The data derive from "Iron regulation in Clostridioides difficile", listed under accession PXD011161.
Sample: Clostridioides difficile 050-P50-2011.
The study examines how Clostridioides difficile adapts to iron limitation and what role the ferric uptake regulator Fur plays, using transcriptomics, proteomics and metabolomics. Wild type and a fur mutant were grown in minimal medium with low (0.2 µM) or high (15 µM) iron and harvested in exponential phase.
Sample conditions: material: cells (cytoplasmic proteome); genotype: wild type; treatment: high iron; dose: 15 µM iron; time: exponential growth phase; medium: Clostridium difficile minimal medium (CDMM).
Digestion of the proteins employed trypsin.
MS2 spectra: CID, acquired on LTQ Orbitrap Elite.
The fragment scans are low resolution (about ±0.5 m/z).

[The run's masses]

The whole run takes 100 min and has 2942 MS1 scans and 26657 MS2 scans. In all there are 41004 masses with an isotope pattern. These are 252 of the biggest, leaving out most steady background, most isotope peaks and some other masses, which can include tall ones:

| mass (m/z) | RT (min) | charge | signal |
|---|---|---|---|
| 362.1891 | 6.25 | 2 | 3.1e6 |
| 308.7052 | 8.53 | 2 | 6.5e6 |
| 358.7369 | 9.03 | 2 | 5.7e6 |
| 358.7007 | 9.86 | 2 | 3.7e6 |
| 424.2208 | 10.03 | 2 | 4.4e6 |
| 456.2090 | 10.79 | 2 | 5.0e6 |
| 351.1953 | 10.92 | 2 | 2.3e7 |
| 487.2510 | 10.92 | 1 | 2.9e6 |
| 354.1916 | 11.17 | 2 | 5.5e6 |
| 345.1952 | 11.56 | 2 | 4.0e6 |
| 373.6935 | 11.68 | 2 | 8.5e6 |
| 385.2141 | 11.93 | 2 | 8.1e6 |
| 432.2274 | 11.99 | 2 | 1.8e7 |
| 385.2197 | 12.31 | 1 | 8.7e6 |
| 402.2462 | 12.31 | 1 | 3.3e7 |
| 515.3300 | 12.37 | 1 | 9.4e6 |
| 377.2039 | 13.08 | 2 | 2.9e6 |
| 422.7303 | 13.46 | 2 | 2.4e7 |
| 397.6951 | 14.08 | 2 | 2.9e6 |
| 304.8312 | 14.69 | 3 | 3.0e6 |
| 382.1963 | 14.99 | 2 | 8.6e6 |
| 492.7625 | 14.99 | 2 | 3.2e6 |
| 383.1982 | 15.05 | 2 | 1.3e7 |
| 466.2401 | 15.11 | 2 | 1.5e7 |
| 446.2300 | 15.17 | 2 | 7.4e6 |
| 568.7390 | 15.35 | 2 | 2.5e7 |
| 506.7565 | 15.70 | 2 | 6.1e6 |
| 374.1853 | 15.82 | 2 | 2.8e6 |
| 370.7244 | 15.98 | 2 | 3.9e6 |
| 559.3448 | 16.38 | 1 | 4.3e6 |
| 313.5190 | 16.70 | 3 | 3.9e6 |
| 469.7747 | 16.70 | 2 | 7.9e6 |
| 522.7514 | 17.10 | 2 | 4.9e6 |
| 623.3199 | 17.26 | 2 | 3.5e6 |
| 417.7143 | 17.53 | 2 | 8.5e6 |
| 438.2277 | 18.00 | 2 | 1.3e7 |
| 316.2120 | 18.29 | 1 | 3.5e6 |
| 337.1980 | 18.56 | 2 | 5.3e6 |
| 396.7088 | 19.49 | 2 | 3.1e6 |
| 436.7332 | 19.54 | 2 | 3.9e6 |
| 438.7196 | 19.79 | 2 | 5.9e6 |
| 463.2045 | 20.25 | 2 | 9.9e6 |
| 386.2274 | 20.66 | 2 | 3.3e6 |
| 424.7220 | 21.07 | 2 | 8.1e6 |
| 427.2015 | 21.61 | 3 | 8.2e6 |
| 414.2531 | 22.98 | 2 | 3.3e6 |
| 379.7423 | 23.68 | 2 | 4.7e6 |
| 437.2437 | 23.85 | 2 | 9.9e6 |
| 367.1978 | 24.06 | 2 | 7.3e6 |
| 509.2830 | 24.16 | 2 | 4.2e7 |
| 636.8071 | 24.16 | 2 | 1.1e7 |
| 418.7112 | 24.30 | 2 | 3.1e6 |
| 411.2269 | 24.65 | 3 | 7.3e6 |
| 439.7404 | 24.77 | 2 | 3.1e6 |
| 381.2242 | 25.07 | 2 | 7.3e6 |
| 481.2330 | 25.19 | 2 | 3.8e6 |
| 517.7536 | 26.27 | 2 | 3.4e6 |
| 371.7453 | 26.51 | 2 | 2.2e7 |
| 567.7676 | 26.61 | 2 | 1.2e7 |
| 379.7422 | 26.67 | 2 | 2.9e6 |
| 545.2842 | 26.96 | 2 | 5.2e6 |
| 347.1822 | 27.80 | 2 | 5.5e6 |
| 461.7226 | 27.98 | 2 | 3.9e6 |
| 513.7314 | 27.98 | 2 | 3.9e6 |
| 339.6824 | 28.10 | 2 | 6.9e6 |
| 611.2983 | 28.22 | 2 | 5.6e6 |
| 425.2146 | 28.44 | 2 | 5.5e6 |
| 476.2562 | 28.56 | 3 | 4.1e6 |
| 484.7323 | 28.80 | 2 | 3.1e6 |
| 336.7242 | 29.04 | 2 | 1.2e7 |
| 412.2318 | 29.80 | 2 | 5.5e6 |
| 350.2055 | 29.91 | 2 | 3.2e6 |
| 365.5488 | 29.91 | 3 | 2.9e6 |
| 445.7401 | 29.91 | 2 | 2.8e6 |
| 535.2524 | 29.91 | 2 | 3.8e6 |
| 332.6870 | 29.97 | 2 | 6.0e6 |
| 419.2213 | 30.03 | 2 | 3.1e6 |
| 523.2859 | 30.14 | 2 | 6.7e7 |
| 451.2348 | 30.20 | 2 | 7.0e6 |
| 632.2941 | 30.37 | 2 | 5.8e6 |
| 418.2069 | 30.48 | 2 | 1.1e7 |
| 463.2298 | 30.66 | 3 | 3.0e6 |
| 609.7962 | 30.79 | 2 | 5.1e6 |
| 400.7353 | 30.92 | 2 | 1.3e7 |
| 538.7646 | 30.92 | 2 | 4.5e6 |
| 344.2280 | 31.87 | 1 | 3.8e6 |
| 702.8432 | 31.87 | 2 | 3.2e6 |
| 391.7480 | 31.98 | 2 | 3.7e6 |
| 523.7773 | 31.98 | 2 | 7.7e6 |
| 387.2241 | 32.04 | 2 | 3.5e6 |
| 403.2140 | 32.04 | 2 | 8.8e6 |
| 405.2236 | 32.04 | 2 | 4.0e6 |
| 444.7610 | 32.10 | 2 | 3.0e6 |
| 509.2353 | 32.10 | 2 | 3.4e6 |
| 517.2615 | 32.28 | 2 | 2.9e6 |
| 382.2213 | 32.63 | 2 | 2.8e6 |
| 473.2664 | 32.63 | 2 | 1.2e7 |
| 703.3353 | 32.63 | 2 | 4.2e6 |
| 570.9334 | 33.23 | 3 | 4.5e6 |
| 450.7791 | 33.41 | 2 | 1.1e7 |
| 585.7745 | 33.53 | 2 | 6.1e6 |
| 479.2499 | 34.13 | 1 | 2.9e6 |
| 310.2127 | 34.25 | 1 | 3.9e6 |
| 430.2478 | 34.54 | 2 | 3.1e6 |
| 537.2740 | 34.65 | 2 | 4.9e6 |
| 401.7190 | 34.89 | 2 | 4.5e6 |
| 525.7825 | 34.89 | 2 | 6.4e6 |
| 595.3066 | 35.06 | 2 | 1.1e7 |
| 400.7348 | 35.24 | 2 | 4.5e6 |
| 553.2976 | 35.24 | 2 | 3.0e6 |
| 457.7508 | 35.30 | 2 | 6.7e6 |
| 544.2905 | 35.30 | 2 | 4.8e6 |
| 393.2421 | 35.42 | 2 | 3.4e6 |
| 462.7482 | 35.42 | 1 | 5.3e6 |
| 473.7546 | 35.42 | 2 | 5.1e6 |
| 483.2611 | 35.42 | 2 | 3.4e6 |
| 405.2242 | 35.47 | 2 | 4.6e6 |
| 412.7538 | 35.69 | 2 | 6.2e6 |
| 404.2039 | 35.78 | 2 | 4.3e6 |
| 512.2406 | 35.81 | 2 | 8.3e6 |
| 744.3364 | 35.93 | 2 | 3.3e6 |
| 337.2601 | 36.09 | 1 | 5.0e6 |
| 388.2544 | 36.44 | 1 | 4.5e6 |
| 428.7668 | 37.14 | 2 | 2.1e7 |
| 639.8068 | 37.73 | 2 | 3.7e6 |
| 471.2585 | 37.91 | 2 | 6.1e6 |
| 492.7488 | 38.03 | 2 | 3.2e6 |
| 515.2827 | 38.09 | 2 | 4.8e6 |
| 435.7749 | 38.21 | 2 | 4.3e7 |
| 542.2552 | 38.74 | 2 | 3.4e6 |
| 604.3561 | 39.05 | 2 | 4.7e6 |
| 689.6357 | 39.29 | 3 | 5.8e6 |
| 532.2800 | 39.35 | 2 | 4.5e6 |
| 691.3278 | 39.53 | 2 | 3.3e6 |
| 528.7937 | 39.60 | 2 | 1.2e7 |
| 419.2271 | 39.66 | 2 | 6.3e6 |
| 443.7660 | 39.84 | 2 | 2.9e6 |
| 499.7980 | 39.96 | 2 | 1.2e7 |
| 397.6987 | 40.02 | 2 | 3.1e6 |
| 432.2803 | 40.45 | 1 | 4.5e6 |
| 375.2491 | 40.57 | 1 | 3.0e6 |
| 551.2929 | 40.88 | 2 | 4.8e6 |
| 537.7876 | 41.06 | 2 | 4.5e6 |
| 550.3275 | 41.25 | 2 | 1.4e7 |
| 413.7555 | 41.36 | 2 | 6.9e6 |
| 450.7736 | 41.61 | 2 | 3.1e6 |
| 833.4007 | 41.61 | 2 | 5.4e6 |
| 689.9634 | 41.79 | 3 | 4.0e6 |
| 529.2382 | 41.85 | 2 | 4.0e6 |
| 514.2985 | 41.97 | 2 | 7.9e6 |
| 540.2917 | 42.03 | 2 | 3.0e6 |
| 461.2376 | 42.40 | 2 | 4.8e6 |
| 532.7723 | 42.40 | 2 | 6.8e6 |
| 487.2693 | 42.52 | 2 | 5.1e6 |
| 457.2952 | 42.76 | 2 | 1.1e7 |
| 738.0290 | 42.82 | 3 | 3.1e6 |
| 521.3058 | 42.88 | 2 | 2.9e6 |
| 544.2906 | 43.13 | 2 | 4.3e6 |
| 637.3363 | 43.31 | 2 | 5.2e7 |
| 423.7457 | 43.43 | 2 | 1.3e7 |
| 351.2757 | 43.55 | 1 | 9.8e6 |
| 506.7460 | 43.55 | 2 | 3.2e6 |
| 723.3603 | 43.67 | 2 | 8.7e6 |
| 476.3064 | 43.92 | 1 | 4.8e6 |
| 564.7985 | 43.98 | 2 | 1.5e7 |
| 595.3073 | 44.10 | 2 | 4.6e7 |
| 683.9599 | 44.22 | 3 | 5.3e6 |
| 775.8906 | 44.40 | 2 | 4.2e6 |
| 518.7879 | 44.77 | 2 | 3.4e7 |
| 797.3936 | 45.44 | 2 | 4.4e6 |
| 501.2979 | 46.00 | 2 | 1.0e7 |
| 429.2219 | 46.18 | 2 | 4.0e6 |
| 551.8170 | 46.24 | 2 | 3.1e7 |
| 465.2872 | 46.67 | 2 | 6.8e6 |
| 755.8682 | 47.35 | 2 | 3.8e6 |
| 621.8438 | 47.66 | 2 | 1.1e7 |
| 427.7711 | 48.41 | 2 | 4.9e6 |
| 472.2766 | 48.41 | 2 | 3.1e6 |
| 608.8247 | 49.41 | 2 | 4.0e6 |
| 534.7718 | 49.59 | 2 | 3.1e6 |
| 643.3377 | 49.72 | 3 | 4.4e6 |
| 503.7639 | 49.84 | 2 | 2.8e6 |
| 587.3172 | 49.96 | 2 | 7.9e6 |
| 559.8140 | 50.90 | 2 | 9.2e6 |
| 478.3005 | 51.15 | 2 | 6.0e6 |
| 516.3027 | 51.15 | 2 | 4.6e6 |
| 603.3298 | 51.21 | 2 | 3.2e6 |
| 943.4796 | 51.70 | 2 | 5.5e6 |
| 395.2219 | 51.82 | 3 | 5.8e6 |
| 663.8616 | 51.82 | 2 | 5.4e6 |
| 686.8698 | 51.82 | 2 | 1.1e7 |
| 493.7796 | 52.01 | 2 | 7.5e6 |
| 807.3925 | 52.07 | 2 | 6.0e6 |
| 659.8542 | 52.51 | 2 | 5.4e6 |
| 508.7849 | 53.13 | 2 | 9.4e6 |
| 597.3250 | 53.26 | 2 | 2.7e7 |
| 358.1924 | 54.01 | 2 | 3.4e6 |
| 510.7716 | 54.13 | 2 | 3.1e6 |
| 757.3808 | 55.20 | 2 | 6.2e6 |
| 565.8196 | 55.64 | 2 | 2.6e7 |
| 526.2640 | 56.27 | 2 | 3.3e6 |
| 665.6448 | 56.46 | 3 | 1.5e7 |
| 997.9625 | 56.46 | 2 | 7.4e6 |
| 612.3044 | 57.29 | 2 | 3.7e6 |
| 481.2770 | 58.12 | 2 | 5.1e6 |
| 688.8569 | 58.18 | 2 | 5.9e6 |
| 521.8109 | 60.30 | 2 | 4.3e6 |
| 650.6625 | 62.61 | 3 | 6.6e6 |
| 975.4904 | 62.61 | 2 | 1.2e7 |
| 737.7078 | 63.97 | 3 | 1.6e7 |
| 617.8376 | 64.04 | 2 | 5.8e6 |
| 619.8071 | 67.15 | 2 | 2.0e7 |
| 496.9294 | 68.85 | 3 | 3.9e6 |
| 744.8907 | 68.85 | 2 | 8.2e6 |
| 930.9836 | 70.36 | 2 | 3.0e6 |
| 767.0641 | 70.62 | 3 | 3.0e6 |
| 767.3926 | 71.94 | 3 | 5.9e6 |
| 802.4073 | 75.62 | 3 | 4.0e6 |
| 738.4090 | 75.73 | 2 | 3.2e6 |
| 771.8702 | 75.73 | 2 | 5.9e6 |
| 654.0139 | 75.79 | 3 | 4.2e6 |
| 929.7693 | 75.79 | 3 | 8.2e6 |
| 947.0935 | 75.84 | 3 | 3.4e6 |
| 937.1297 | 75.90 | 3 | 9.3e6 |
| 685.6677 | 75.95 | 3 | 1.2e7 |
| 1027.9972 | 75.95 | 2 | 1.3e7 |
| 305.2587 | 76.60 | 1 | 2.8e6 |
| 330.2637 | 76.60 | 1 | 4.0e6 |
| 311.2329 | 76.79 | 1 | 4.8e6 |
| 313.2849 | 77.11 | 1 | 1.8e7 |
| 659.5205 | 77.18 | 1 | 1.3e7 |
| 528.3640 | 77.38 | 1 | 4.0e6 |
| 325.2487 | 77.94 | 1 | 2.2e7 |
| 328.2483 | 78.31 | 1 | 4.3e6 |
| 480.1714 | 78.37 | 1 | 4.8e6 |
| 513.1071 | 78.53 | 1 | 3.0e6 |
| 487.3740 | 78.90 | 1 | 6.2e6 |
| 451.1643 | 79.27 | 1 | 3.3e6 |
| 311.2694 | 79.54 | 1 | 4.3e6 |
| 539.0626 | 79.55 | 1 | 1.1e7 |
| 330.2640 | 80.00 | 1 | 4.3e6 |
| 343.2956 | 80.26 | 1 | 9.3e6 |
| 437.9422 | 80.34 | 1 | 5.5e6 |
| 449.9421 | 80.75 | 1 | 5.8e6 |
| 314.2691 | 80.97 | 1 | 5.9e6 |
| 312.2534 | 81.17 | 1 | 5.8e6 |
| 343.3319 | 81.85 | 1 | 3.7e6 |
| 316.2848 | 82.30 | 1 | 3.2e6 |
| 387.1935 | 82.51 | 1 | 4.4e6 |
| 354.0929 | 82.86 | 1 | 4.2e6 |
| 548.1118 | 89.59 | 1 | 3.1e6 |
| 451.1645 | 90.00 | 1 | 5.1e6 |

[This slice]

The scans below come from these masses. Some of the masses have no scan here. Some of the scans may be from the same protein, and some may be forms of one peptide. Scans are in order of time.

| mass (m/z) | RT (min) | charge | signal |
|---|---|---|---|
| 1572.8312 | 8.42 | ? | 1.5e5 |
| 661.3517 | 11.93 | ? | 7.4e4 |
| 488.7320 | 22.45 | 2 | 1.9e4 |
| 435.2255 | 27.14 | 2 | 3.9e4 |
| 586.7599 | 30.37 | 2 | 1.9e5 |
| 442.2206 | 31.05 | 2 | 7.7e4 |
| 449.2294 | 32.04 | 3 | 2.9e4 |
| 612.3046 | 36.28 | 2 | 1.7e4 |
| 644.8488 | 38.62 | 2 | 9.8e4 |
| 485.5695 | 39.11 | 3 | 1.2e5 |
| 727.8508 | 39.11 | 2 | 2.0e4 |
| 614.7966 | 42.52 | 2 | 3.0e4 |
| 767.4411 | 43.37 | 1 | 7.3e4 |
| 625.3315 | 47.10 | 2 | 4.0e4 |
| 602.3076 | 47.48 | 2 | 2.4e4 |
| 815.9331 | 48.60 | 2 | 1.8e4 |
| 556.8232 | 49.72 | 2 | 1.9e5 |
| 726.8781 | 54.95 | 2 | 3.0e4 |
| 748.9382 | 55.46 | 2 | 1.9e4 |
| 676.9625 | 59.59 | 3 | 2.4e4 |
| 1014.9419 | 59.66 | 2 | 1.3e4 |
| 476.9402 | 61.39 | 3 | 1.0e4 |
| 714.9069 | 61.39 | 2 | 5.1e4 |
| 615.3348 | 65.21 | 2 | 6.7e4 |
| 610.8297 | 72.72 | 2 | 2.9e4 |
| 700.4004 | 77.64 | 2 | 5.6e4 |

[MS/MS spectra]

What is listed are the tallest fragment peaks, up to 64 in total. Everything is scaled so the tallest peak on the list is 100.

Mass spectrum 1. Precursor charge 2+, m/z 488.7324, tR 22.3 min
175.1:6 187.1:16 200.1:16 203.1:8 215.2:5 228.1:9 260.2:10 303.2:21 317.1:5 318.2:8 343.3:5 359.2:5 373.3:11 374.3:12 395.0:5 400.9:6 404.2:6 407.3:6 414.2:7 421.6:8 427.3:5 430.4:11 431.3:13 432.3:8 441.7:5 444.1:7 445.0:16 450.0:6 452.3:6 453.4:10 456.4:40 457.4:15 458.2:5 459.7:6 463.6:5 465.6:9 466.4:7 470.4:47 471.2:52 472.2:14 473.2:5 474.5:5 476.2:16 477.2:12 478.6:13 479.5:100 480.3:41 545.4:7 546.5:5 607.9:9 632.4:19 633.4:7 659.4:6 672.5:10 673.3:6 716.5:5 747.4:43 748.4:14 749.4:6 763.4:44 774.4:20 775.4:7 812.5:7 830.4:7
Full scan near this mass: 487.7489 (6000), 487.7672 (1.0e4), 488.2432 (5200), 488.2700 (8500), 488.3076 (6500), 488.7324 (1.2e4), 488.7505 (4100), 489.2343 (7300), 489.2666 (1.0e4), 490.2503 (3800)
Peaks accounted for:
260.2	y_2
359.2	y_3
430.4	y_4
545.4	y_5
659.4	y_6
774.4	y_7
431.3	y_8²⁺
203.1	b_2
318.2	b_3
830.4	b_8
414.2	b_4-H2O
812.5	b_8-H2O
175.1	a_2
479.5	precursor-H2O²⁺
775.4	y_7 13C
Candidate: DSDNDAVIK
How sure: high, 98%

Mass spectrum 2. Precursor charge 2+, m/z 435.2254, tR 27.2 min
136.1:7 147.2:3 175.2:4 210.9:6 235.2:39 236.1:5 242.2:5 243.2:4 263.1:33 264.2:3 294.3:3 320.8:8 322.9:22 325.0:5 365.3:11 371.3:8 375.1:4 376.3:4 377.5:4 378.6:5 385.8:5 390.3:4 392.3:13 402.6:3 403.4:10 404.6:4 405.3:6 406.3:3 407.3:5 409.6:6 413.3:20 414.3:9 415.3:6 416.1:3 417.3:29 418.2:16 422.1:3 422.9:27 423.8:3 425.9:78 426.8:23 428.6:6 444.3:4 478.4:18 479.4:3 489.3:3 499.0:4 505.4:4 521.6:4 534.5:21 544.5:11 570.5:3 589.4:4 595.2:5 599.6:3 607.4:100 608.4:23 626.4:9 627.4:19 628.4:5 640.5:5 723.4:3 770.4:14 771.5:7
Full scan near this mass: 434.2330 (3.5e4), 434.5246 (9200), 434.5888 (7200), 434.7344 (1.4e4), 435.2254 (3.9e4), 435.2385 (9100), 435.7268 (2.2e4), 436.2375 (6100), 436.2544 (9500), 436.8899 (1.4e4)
Peaks accounted for:
147.2	y_1
294.3	y_2
365.3	y_3
478.4	y_4
607.4	y_5
770.4	y_6
263.1	b_2
392.3	b_3
505.4	b_4
723.4	b_6
589.4	y_5-H2O
235.2	a_2
425.9	precursor-H2O²⁺
136.1	immonium Y
479.4	y_4 13C
608.4	y_5 13C
771.5	y_6 13C
Candidate: VYEIAM[+15.9949]K
How sure: high, 99%

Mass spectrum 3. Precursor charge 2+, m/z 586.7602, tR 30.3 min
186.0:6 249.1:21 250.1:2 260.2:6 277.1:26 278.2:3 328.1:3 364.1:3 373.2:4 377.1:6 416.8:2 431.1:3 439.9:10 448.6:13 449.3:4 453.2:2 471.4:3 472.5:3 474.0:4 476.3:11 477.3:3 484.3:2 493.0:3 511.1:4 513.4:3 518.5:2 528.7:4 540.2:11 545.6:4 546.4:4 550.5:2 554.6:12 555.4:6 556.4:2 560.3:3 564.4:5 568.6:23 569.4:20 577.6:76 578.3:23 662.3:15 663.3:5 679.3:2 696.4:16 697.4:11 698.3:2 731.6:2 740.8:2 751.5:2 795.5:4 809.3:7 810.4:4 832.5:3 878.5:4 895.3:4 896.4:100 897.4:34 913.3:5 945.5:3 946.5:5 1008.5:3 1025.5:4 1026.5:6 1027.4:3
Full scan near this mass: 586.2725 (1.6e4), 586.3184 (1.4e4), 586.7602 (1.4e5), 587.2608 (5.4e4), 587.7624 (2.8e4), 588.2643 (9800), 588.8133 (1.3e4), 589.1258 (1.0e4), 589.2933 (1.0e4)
Peaks accounted for:
260.2	y_2
476.3	y_4
662.3	y_6
809.3	y_7
896.4	y_8
448.6	y_8²⁺
1025.5	y_9
277.1	b_2
364.1	b_3
913.3	b_8
1026.5	b_9
878.5	y_8-H2O
439.9	y_8-H2O²⁺
679.3	b_6-H2O
895.3	b_8-H2O
249.1	a_2
577.6	precursor-H2O²⁺
477.3	y_4 13C
663.3	y_6 13C
810.4	y_7 13C
897.4	y_8 13C
1027.4	b_9 13C
Candidate: FESM[+15.9949]ADSELK
How sure: high, 99%

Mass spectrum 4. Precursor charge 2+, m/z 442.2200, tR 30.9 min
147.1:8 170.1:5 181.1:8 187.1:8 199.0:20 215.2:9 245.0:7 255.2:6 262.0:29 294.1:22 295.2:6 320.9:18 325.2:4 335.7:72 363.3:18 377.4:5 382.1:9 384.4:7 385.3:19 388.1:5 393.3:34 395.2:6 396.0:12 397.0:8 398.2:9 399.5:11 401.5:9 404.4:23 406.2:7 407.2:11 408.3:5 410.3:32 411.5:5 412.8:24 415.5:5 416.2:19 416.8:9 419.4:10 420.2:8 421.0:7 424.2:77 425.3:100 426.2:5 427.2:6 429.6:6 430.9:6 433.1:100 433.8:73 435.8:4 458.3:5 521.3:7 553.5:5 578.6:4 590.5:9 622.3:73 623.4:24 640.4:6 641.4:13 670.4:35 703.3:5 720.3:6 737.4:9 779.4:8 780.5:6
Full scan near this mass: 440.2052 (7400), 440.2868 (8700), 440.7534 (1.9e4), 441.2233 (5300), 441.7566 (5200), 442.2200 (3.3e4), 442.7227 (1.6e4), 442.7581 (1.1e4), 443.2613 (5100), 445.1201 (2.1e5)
Peaks accounted for:
147.1	y_1
294.1	y_2
407.2	y_3
521.3	y_4
622.3	y_5
385.3	y_6²⁺
262.0	b_2
363.3	b_3
737.4	b_6
245.0	b_2-NH3
720.3	b_6-NH3
433.1	precursor-H2O²⁺
623.4	y_5 13C
Candidate: NM[+15.9949]TNIFK
How sure: high, 99%

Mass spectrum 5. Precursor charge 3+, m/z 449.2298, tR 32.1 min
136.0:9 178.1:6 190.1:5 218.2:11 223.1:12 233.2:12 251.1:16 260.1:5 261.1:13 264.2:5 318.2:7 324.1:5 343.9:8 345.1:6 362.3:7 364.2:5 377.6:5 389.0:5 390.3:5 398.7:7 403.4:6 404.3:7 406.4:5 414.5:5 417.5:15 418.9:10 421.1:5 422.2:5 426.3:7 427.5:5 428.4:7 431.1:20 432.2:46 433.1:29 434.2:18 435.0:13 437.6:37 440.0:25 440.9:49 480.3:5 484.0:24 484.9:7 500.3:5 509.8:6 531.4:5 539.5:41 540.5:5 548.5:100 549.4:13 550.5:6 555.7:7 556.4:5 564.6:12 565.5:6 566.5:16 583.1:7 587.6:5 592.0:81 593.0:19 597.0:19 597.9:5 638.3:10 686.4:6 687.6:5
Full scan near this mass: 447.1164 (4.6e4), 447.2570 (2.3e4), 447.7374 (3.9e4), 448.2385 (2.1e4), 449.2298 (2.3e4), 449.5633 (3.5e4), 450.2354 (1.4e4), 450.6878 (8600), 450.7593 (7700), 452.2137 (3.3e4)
Peaks accounted for:
218.2	y_2
531.4	y_5
484.0	y_9²⁺
548.5	y_10²⁺
592.0	y_11²⁺
251.1	b_2
539.5	y_10-H2O²⁺
233.2	b_2-H2O
223.1	a_2
136.0	immonium Y
Candidate: YSEGLHQAIEAK
How sure: fairly high, 90%

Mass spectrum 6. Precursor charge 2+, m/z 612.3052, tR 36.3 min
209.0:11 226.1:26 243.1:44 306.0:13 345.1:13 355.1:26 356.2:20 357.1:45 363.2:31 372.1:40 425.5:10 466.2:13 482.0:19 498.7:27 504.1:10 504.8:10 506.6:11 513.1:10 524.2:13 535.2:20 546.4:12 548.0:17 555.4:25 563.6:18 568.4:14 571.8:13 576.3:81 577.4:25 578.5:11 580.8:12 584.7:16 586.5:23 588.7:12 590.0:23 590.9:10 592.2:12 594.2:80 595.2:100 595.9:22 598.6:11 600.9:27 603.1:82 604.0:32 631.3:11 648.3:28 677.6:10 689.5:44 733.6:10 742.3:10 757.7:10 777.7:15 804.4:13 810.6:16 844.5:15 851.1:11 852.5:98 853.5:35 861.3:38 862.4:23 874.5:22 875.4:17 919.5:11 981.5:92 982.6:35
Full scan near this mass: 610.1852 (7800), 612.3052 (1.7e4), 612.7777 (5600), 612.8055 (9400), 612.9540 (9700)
Peaks accounted for:
363.2	y_3
576.3	y_5
689.5	y_6
852.5	y_7
981.5	y_8
555.4	y_9²⁺
243.1	b_2
372.1	b_3
535.2	b_4
648.3	b_5
226.1	b_2-NH3
355.1	b_3-NH3
631.3	b_5-NH3
603.1	precursor-H2O²⁺
577.4	y_5 13C
853.5	y_7 13C
982.6	y_8 13C
Candidate: NQEYINVTSR
How sure: high, 99%

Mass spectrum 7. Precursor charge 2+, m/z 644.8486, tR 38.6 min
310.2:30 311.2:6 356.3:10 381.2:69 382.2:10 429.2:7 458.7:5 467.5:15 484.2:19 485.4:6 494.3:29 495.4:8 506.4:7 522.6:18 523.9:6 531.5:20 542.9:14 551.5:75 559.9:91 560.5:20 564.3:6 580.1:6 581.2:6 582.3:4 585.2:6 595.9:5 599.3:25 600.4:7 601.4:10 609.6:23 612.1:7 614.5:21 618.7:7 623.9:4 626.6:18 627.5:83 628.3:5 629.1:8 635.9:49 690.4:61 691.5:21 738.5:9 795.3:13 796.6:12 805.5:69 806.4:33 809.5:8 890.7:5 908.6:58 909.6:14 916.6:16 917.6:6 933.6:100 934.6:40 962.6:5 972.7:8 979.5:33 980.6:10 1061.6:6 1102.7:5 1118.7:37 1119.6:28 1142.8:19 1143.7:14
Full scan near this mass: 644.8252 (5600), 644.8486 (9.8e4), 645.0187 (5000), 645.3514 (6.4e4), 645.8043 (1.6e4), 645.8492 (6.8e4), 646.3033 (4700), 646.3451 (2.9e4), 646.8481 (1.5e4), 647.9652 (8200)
Peaks accounted for:
310.2	y_2
381.2	y_3
494.3	y_4
690.4	y_6
805.5	y_7
933.6	y_8
467.5	y_8²⁺
1061.6	y_9
531.5	y_9²⁺
1118.7	y_10
559.9	y_10²⁺
609.6	y_11²⁺
356.3	b_4
484.2	b_5
599.3	b_6
795.3	b_8
908.6	b_9
979.5	b_10
1142.8	b_11
916.6	y_8-NH3
890.7	b_9-H2O
962.6	b_10-NH3
635.9	precursor-H2O²⁺
382.2	y_3 13C
485.4	b_5 13C
495.4	y_4 13C
600.4	b_6 13C
691.5	y_6 13C
806.4	y_7 13C
909.6	b_9 13C
917.6	y_8-NH3 13C
934.6	y_8 13C
980.6	b_10 13C
1119.6	y_10 13C
1143.7	b_11 13C
Candidate: AVGQQDPVIAYK
How sure: high, 99%

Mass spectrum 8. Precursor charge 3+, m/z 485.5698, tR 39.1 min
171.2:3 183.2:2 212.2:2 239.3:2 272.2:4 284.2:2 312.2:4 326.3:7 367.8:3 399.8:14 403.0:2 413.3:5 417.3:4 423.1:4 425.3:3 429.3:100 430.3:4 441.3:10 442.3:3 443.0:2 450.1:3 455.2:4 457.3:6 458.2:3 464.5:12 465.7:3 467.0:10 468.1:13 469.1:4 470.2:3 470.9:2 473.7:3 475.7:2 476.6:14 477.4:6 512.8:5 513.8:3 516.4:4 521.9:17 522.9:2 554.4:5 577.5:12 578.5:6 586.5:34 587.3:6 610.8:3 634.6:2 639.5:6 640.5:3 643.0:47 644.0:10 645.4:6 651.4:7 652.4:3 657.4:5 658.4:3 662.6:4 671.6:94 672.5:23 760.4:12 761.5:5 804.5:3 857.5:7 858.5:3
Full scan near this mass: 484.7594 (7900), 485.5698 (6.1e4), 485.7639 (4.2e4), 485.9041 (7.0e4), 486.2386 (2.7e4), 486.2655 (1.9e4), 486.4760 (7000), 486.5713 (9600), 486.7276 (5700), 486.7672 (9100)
Peaks accounted for:
312.2	y_2
441.3	y_3
554.4	y_4
651.4	y_5
399.8	y_6²⁺
457.3	y_7²⁺
521.9	y_8²⁺
586.5	y_9²⁺
643.0	y_10²⁺
429.3	y_10³⁺
671.6	y_11²⁺
171.2	b_2
284.2	b_3
413.3	b_4
657.4	b_6
804.5	b_7
577.5	y_9-H2O²⁺
442.3	y_3 13C
652.4	y_5 13C
Candidate: IGLEEDM[+15.9949]PIEHR
How sure: high, 99%

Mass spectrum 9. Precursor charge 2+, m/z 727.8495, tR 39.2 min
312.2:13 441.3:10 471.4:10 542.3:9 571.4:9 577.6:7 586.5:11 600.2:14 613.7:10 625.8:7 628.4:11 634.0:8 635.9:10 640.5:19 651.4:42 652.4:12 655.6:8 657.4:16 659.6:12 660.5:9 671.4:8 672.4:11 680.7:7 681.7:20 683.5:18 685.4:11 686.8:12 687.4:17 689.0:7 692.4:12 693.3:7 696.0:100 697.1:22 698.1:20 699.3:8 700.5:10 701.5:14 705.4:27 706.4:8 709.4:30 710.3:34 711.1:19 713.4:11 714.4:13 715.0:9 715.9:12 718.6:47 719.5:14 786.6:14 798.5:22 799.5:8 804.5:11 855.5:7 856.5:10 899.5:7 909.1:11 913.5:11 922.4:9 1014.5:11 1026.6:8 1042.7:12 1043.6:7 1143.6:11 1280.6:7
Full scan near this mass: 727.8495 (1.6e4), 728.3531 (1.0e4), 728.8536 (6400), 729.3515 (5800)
The same neutral mass as scan 8, in a different charge state and at about the same time. Shared peaks include that scan's b_6, b_7, y_2, y_3, y_5, y_9²⁺ and y_11²⁺.
Peaks accounted for:
312.2	y_2
441.3	y_3
651.4	y_5
798.5	y_6
913.5	y_7
586.5	y_9²⁺
671.4	y_11²⁺
542.3	b_5
657.4	b_6
804.5	b_7
1014.5	b_9
1143.6	b_10
1280.6	b_11
634.0	y_10-H2O²⁺
718.6	precursor-H2O²⁺
652.4	y_5 13C
799.5	y_6 13C
Candidate: IGLEEDM[+15.9949]PIEHR
How sure: high, 99%

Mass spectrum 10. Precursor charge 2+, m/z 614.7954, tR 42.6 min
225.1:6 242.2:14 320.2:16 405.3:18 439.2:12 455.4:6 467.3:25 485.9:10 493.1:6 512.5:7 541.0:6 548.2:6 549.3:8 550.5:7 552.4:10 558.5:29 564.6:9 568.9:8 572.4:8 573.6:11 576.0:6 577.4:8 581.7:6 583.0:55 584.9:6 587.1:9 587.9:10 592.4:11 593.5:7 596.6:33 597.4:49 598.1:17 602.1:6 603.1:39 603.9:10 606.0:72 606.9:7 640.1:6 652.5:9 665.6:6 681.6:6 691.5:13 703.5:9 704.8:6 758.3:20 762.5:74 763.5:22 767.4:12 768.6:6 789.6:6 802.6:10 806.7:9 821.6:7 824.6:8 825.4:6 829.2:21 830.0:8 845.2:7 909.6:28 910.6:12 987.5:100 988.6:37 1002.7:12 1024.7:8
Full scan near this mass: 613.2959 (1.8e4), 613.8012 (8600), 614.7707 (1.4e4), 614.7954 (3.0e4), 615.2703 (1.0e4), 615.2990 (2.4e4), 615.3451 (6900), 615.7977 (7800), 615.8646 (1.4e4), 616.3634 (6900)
Peaks accounted for:
652.5	y_5
767.4	y_6
987.5	y_8
558.5	y_9²⁺
242.2	b_2
577.4	b_5
225.1	b_2-NH3
606.0	precursor-H2O²⁺
768.6	y_6 13C
988.6	y_8 13C
Candidate: IQGYDYINDK
How sure: fairly high, 90%

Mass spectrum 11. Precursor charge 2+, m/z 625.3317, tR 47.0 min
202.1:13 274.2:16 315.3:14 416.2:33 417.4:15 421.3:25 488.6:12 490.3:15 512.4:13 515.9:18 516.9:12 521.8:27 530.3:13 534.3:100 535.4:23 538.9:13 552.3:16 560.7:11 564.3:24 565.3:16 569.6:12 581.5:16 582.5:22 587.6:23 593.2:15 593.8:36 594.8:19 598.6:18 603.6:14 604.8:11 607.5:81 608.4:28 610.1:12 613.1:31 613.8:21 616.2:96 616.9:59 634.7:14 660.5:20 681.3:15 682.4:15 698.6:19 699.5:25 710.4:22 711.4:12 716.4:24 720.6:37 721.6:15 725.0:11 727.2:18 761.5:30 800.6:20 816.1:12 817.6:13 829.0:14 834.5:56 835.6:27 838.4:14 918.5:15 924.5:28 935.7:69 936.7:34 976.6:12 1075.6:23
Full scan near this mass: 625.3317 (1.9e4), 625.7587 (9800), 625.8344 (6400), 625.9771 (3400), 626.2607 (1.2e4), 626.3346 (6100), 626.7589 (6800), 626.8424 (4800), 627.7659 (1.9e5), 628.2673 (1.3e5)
Peaks accounted for:
274.2	y_2
421.3	y_3
534.3	y_4
720.6	y_6
834.5	y_7
935.7	y_8
202.1	b_2
315.3	b_3
416.2	b_4
530.3	b_5
716.4	b_7
976.6	b_9
1075.6	b_10
918.5	y_8-NH3
512.4	b_5-H2O
616.2	precursor-H2O²⁺
535.4	y_4 13C
721.6	y_6 13C
835.6	y_7 13C
936.7	y_8 13C
Candidate: SNITNSVLM[+15.9949]VR
How sure: high, 99%

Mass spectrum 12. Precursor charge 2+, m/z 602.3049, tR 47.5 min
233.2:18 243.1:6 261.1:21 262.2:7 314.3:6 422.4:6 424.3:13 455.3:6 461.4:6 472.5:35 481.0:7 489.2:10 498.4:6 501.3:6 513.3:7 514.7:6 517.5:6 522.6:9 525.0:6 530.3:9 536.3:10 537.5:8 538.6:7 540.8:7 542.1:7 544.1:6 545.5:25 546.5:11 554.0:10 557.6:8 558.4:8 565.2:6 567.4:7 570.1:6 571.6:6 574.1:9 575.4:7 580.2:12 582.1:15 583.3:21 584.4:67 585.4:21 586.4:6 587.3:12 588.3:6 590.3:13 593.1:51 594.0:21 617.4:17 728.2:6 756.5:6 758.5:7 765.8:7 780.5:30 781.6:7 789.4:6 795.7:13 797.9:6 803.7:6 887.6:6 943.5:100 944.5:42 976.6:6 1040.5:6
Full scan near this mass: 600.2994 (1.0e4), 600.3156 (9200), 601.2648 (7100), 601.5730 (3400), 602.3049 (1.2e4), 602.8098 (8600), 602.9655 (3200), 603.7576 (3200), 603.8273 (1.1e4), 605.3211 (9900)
Peaks accounted for:
617.4	y_5
780.5	y_6
943.5	y_7
472.5	y_7²⁺
261.1	b_2
424.3	b_3
587.3	b_4
1040.5	b_8-NH3
233.2	a_2
593.1	precursor-H2O²⁺
588.3	b_4 13C
781.6	y_6 13C
944.5	y_7 13C
Candidate: LFYYNEQVK
How sure: fairly high, 95%

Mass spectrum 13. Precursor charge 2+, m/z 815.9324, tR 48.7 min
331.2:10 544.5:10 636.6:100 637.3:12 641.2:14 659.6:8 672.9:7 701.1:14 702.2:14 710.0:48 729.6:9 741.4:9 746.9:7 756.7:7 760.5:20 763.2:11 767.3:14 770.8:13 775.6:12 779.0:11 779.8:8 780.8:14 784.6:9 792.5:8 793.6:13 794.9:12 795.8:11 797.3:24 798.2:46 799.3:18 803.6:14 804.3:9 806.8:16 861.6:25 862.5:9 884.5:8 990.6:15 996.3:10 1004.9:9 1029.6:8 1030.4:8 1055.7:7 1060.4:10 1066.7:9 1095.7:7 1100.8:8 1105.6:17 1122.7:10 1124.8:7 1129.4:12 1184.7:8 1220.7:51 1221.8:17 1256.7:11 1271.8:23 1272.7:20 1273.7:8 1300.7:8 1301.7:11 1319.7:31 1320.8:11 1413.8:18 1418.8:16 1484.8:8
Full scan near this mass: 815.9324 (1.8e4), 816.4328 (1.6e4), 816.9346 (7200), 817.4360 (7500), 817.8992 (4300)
Peaks accounted for:
331.2	y_3
659.6	y_6
760.5	y_7
861.6	y_8
990.6	y_9
1105.6	y_10
1220.7	y_11
1319.7	y_12
1418.8	y_13
710.0	y_13²⁺
1300.7	b_12
1413.8	b_13
1484.8	b_14
1301.7	y_12-H2O
1184.7	b_11-NH3
862.5	y_8 13C
1221.8	y_11 13C
1320.8	y_12 13C
Candidate: IVVVDDETTNDVIAK
How sure: high, 99%

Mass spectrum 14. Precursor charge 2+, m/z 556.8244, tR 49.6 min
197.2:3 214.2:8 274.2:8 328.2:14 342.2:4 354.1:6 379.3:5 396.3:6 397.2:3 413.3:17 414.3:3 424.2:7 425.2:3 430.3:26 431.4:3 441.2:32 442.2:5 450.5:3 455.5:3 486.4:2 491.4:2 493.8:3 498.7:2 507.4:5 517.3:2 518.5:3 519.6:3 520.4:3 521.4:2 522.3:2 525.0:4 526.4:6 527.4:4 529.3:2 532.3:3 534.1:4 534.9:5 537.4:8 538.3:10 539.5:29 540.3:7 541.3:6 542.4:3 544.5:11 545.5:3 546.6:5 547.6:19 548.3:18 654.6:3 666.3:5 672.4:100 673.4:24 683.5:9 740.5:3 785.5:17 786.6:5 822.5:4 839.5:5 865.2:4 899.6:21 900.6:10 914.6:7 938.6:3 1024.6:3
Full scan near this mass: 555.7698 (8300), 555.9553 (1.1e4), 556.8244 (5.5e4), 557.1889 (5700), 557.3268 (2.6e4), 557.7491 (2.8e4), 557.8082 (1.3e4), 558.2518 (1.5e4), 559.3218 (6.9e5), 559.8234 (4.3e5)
Peaks accounted for:
274.2	y_2
430.3	y_4
672.4	y_6
785.5	y_7
899.6	y_8
507.4	y_9²⁺
214.2	b_2
328.2	b_3
441.2	b_4
683.5	b_6
740.5	b_7
839.5	b_8
938.6	b_9
197.2	b_2-NH3
424.2	b_4-NH3
537.4	b_5-NH3
666.3	b_6-NH3
822.5	b_8-NH3
413.3	a_4 or y_4-NH3
547.6	precursor-H2O²⁺
431.4	y_4 13C
442.2	b_4 13C
673.4	y_6 13C
786.6	y_7 13C
900.6	y_8 13C
Candidate: VNNIIEGVVR
How sure: high, 99%

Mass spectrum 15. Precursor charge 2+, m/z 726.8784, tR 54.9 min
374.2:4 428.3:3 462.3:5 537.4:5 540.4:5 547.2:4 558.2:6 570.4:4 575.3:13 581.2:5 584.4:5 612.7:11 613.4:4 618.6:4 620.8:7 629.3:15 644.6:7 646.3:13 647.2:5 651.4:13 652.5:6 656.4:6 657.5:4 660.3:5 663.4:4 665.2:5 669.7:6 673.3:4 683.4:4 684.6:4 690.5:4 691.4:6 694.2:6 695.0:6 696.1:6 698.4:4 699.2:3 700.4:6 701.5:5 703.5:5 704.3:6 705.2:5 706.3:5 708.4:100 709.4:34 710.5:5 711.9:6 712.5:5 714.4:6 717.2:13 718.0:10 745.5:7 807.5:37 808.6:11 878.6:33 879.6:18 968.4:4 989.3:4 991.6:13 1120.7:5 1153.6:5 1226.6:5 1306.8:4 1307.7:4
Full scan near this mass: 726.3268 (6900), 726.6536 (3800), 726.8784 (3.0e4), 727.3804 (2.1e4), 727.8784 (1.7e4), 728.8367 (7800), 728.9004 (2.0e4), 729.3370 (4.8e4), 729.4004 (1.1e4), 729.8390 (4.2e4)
Peaks accounted for:
374.2	y_3
537.4	y_4
651.4	y_5
708.4	y_6
807.5	y_7
878.6	y_8
991.6	y_9
1120.7	y_10
462.3	b_4
575.3	b_5
646.3	b_6
745.5	b_7
1306.8	b_12
691.4	y_6-NH3
558.2	b_5-NH3
629.3	b_6-NH3
647.2	b_6 13C
652.5	y_5 13C
709.4	y_6 13C
808.6	y_7 13C
879.6	y_8 13C
1307.7	b_12 13C
Candidate: FANELAVGNYNIK
How sure: high, 99%

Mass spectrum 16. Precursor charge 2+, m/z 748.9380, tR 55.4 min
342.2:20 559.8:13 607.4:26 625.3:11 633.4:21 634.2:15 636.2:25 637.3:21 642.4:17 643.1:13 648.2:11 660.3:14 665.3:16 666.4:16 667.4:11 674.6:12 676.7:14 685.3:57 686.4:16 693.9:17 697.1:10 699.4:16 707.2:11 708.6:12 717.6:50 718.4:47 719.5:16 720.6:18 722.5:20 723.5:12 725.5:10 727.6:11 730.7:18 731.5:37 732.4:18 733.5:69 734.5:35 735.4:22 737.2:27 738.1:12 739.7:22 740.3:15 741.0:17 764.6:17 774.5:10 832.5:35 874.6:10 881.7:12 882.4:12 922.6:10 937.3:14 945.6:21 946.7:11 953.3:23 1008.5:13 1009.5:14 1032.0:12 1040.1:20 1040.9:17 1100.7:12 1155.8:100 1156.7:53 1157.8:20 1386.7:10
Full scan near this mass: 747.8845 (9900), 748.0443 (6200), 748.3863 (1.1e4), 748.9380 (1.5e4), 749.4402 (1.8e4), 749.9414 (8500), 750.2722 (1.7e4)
Peaks accounted for:
733.5	y_7
832.5	y_8
945.6	y_9
1155.8	y_11
642.4	y_12²⁺
699.4	y_13²⁺
342.2	b_3
665.3	b_6
764.6	b_7
922.6	b_9
734.5	y_7 13C
946.7	y_9 13C
1156.7	y_11 13C
Candidate: VNQPILVGTVSIEK
How sure: high, 99%

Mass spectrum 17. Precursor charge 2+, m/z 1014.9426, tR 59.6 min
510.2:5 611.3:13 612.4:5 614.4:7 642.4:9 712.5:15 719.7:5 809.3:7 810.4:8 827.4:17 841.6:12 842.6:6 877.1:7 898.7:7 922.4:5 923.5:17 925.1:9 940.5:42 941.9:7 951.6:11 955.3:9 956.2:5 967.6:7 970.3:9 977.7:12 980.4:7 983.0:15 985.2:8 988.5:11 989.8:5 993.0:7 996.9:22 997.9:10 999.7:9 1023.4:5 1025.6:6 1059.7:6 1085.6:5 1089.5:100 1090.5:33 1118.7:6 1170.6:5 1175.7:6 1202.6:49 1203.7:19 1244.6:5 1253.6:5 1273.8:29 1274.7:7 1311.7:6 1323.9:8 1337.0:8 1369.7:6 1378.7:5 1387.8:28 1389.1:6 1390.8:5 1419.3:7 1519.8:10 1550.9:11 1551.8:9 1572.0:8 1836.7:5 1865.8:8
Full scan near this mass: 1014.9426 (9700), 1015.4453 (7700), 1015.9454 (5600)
Peaks accounted for:
611.3	y_5
712.5	y_6
841.6	y_7
988.5	y_8
1089.5	y_9
1202.6	y_10
1273.8	y_11
1387.8	y_12
1550.9	y_13
642.4	b_5
827.4	b_7
940.5	b_8
1519.8	b_13
809.3	b_7-H2O
810.4	b_7-NH3
922.4	b_8-H2O
923.5	b_8-NH3
1170.6	b_10-H2O
614.4	a_5
1390.8	a_12
612.4	y_5 13C
842.6	y_7 13C
1090.5	y_9 13C
1203.7	y_10 13C
1274.7	y_11 13C
1551.8	y_13 13C
Candidate: YADEYNAITM[+15.9949]ETTSFEK
How sure: high, 99%

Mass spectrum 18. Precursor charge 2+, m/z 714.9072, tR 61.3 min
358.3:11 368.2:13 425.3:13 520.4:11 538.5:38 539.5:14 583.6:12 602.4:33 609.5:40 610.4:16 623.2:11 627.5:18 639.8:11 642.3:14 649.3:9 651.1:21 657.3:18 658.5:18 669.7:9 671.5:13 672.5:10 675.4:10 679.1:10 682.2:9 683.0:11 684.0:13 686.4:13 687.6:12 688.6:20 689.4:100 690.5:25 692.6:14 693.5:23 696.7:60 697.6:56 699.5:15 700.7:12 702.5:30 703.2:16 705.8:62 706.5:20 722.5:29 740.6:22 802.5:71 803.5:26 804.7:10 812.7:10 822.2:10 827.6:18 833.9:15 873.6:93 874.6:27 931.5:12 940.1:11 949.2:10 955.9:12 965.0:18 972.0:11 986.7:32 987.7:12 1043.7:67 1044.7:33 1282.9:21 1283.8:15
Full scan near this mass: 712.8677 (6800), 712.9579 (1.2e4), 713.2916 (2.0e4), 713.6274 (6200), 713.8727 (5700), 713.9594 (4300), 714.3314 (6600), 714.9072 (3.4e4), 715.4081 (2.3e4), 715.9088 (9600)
Peaks accounted for:
602.4	y_5
689.4	y_6
802.5	y_7
873.6	y_8
986.7	y_9
1043.7	y_10
651.1	y_13²⁺
627.5	b_8
740.6	b_9
827.6	b_10
1282.9	b_14
425.3	b_6-H2O
538.5	b_7-H2O
609.5	b_8-H2O
722.5	b_9-H2O
358.3	a_5
705.8	precursor-H2O²⁺
539.5	b_7-H2O 13C
610.4	b_8-H2O 13C
690.5	y_6 13C
803.5	y_7 13C
874.6	y_8 13C
987.7	y_9 13C
1044.7	y_10 13C
1283.8	b_14 13C
Candidate: AGSGLGLAISNEIVK
How sure: high, 99%

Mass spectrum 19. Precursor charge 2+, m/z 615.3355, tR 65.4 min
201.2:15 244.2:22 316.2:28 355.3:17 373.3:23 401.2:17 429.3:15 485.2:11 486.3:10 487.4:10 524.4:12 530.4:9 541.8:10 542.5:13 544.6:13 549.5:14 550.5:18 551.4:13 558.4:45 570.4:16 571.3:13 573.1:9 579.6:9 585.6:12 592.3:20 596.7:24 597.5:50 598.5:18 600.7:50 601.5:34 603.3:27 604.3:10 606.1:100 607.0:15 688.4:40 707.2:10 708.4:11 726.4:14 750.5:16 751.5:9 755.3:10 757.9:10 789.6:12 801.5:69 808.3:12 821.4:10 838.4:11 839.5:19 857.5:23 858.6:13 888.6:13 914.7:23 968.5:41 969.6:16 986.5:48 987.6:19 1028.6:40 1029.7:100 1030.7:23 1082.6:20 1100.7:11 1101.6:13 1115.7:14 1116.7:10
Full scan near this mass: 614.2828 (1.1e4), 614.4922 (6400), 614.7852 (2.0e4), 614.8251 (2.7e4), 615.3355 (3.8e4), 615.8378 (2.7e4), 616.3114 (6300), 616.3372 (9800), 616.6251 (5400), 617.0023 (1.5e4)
Peaks accounted for:
244.2	y_2
373.3	y_3
486.3	y_4
688.4	y_6
801.5	y_7
914.7	y_8
1029.7	y_9
201.2	b_2
316.2	b_3
429.3	b_4
542.5	b_5
857.5	b_8
986.5	b_9
524.4	b_5-H2O
726.4	b_7-H2O
839.5	b_8-H2O
968.5	b_9-H2O
401.2	y_7²⁺ or a_4
606.1	precursor-H2O²⁺
858.6	b_8 13C
969.6	b_9-H2O 13C
987.6	b_9 13C
1030.7	y_9 13C
Candidate: TVDIIDSLEPK
How sure: high, 99%

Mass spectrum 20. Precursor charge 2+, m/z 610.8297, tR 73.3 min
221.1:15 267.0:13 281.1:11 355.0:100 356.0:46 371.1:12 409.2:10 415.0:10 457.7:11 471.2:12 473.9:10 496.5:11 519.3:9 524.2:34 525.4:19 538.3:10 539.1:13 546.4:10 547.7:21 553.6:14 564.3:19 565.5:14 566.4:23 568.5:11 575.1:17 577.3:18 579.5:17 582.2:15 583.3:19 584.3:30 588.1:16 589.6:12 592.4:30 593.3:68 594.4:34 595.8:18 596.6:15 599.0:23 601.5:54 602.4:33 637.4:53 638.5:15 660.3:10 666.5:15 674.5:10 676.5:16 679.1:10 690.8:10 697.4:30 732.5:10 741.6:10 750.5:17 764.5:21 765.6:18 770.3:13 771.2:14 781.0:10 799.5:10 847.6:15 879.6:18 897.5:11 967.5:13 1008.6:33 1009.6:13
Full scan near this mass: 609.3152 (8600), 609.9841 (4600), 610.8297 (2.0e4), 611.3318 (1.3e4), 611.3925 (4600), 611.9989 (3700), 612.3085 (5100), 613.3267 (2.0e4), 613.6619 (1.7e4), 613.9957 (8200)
Peaks accounted for:
409.2	y_3
524.2	y_4
637.4	y_5
750.5	y_6
879.6	y_7
1008.6	y_8
471.2	b_4
584.3	b_5
697.4	b_6
732.5	y_6-H2O
566.4	b_5-H2O
601.5	precursor-H2O²⁺
638.5	y_5 13C
1009.6	y_8 13C
Candidate: LVEELLDFSR
How sure: high, 99%

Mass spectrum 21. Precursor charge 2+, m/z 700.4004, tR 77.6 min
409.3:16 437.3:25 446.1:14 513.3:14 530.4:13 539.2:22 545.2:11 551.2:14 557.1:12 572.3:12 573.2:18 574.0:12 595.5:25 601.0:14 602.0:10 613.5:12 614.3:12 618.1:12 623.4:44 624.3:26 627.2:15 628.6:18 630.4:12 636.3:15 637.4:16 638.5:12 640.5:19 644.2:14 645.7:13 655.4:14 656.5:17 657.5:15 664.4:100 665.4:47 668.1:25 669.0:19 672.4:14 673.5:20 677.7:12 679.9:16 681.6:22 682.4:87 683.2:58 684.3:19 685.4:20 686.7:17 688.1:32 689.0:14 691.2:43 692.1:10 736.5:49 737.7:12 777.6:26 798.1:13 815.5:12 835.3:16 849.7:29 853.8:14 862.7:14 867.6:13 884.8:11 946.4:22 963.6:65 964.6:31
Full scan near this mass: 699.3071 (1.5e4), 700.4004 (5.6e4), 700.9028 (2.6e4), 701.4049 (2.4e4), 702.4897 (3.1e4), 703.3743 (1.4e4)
Peaks accounted for:
623.4	y_5
736.5	y_6
849.7	y_7
963.6	y_8
437.3	b_4
664.4	b_6
777.6	b_7
691.2	precursor-H2O²⁺
665.4	b_6 13C
737.7	y_6 13C
964.6	y_8 13C
Candidate: [-17.0265]-QVLINLIQNSFK
How sure: high, 98%

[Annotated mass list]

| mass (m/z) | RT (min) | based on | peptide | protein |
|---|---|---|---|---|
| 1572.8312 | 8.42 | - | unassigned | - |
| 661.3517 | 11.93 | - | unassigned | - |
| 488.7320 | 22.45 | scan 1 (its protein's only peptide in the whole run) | DSDNDAVIK | murC (rests on one peptide) |
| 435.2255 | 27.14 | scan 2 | VYEIAM[+15.9949]K | secA1 |
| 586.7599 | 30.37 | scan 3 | FESM[+15.9949]ADSELK | secA1 |
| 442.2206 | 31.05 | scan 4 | NM[+15.9949]TNIFK | secA1 |
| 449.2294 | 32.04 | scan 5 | YSEGLHQAIEAK | secA1 |
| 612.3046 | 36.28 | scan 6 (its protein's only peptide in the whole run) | NQEYINVTSR | RelA/SpoT domain-containing protein (A0AAX3H2N6) (rests on one peptide) |
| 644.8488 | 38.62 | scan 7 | AVGQQDPVIAYK | secA1 |
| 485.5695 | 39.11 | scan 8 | IGLEEDM[+15.9949]PIEHR | secA1 |
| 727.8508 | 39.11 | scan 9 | IGLEEDM[+15.9949]PIEHR | secA1 |
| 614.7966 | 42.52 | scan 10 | IQGYDYINDK | Transmembrane sulfatase-domain protein (A0A381I5Q9) |
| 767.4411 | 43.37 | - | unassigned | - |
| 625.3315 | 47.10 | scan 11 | SNITNSVLM[+15.9949]VR | Transmembrane sulfatase-domain protein (A0A381I5Q9) |
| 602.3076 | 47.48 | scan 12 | LFYYNEQVK | Transmembrane sulfatase-domain protein (A0A381I5Q9) |
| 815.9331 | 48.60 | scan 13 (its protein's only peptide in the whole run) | IVVVDDETTNDVIAK | PTS sugar transporter subunit IIB (A0A9P3YPN6) (rests on one peptide) |
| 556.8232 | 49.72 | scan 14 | VNNIIEGVVR | histidine kinase (A0AAX3GVJ5) |
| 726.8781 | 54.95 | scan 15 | FANELAVGNYNIK | histidine kinase (A0AAX3GVJ5) |
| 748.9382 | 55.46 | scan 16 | VNQPILVGTVSIEK | secA1 |
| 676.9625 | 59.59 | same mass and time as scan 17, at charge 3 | YADEYNAITM[+15.9949]ETTSFEK | histidine kinase (A0AAX3GVJ5) |
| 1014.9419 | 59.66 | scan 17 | YADEYNAITM[+15.9949]ETTSFEK | histidine kinase (A0AAX3GVJ5) |
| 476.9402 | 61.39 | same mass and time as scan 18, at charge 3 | AGSGLGLAISNEIVK | histidine kinase (A0AAX3GVJ5) |
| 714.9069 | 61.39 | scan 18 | AGSGLGLAISNEIVK | histidine kinase (A0AAX3GVJ5) |
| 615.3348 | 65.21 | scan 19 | TVDIIDSLEPK | secA1 |
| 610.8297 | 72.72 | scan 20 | LVEELLDFSR | histidine kinase (A0AAX3GVJ5) |
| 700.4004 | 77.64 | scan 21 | [-17.0265]-QVLINLIQNSFK | histidine kinase (A0AAX3GVJ5) |

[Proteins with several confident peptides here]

- Scans 2, 3, 4, 5, 7, 8, 9, 16 and 19: 8 peptides of Protein translocase subunit SecA 1 (secA1, Q18CN0). These scans cover residues 22-49, 328-339, 427-440, 621-632, 744-750 and 798-809 of its 891 residues.
- Scans 10, 11 and 12: 3 peptides of Transmembrane sulfatase-domain protein (NCTC13307_00186, A0A381I5Q9). These scans cover residues 103-121 and 549-559 of its 687 residues.
- Scans 14, 15, 17, 18, 20 and 21: 6 peptides of histidine kinase (phoR_3, A0AAX3GVJ5). These scans cover residues 52-68, 149-158, 209-221, 305-314, 372-383 and 433-447 of its 477 residues.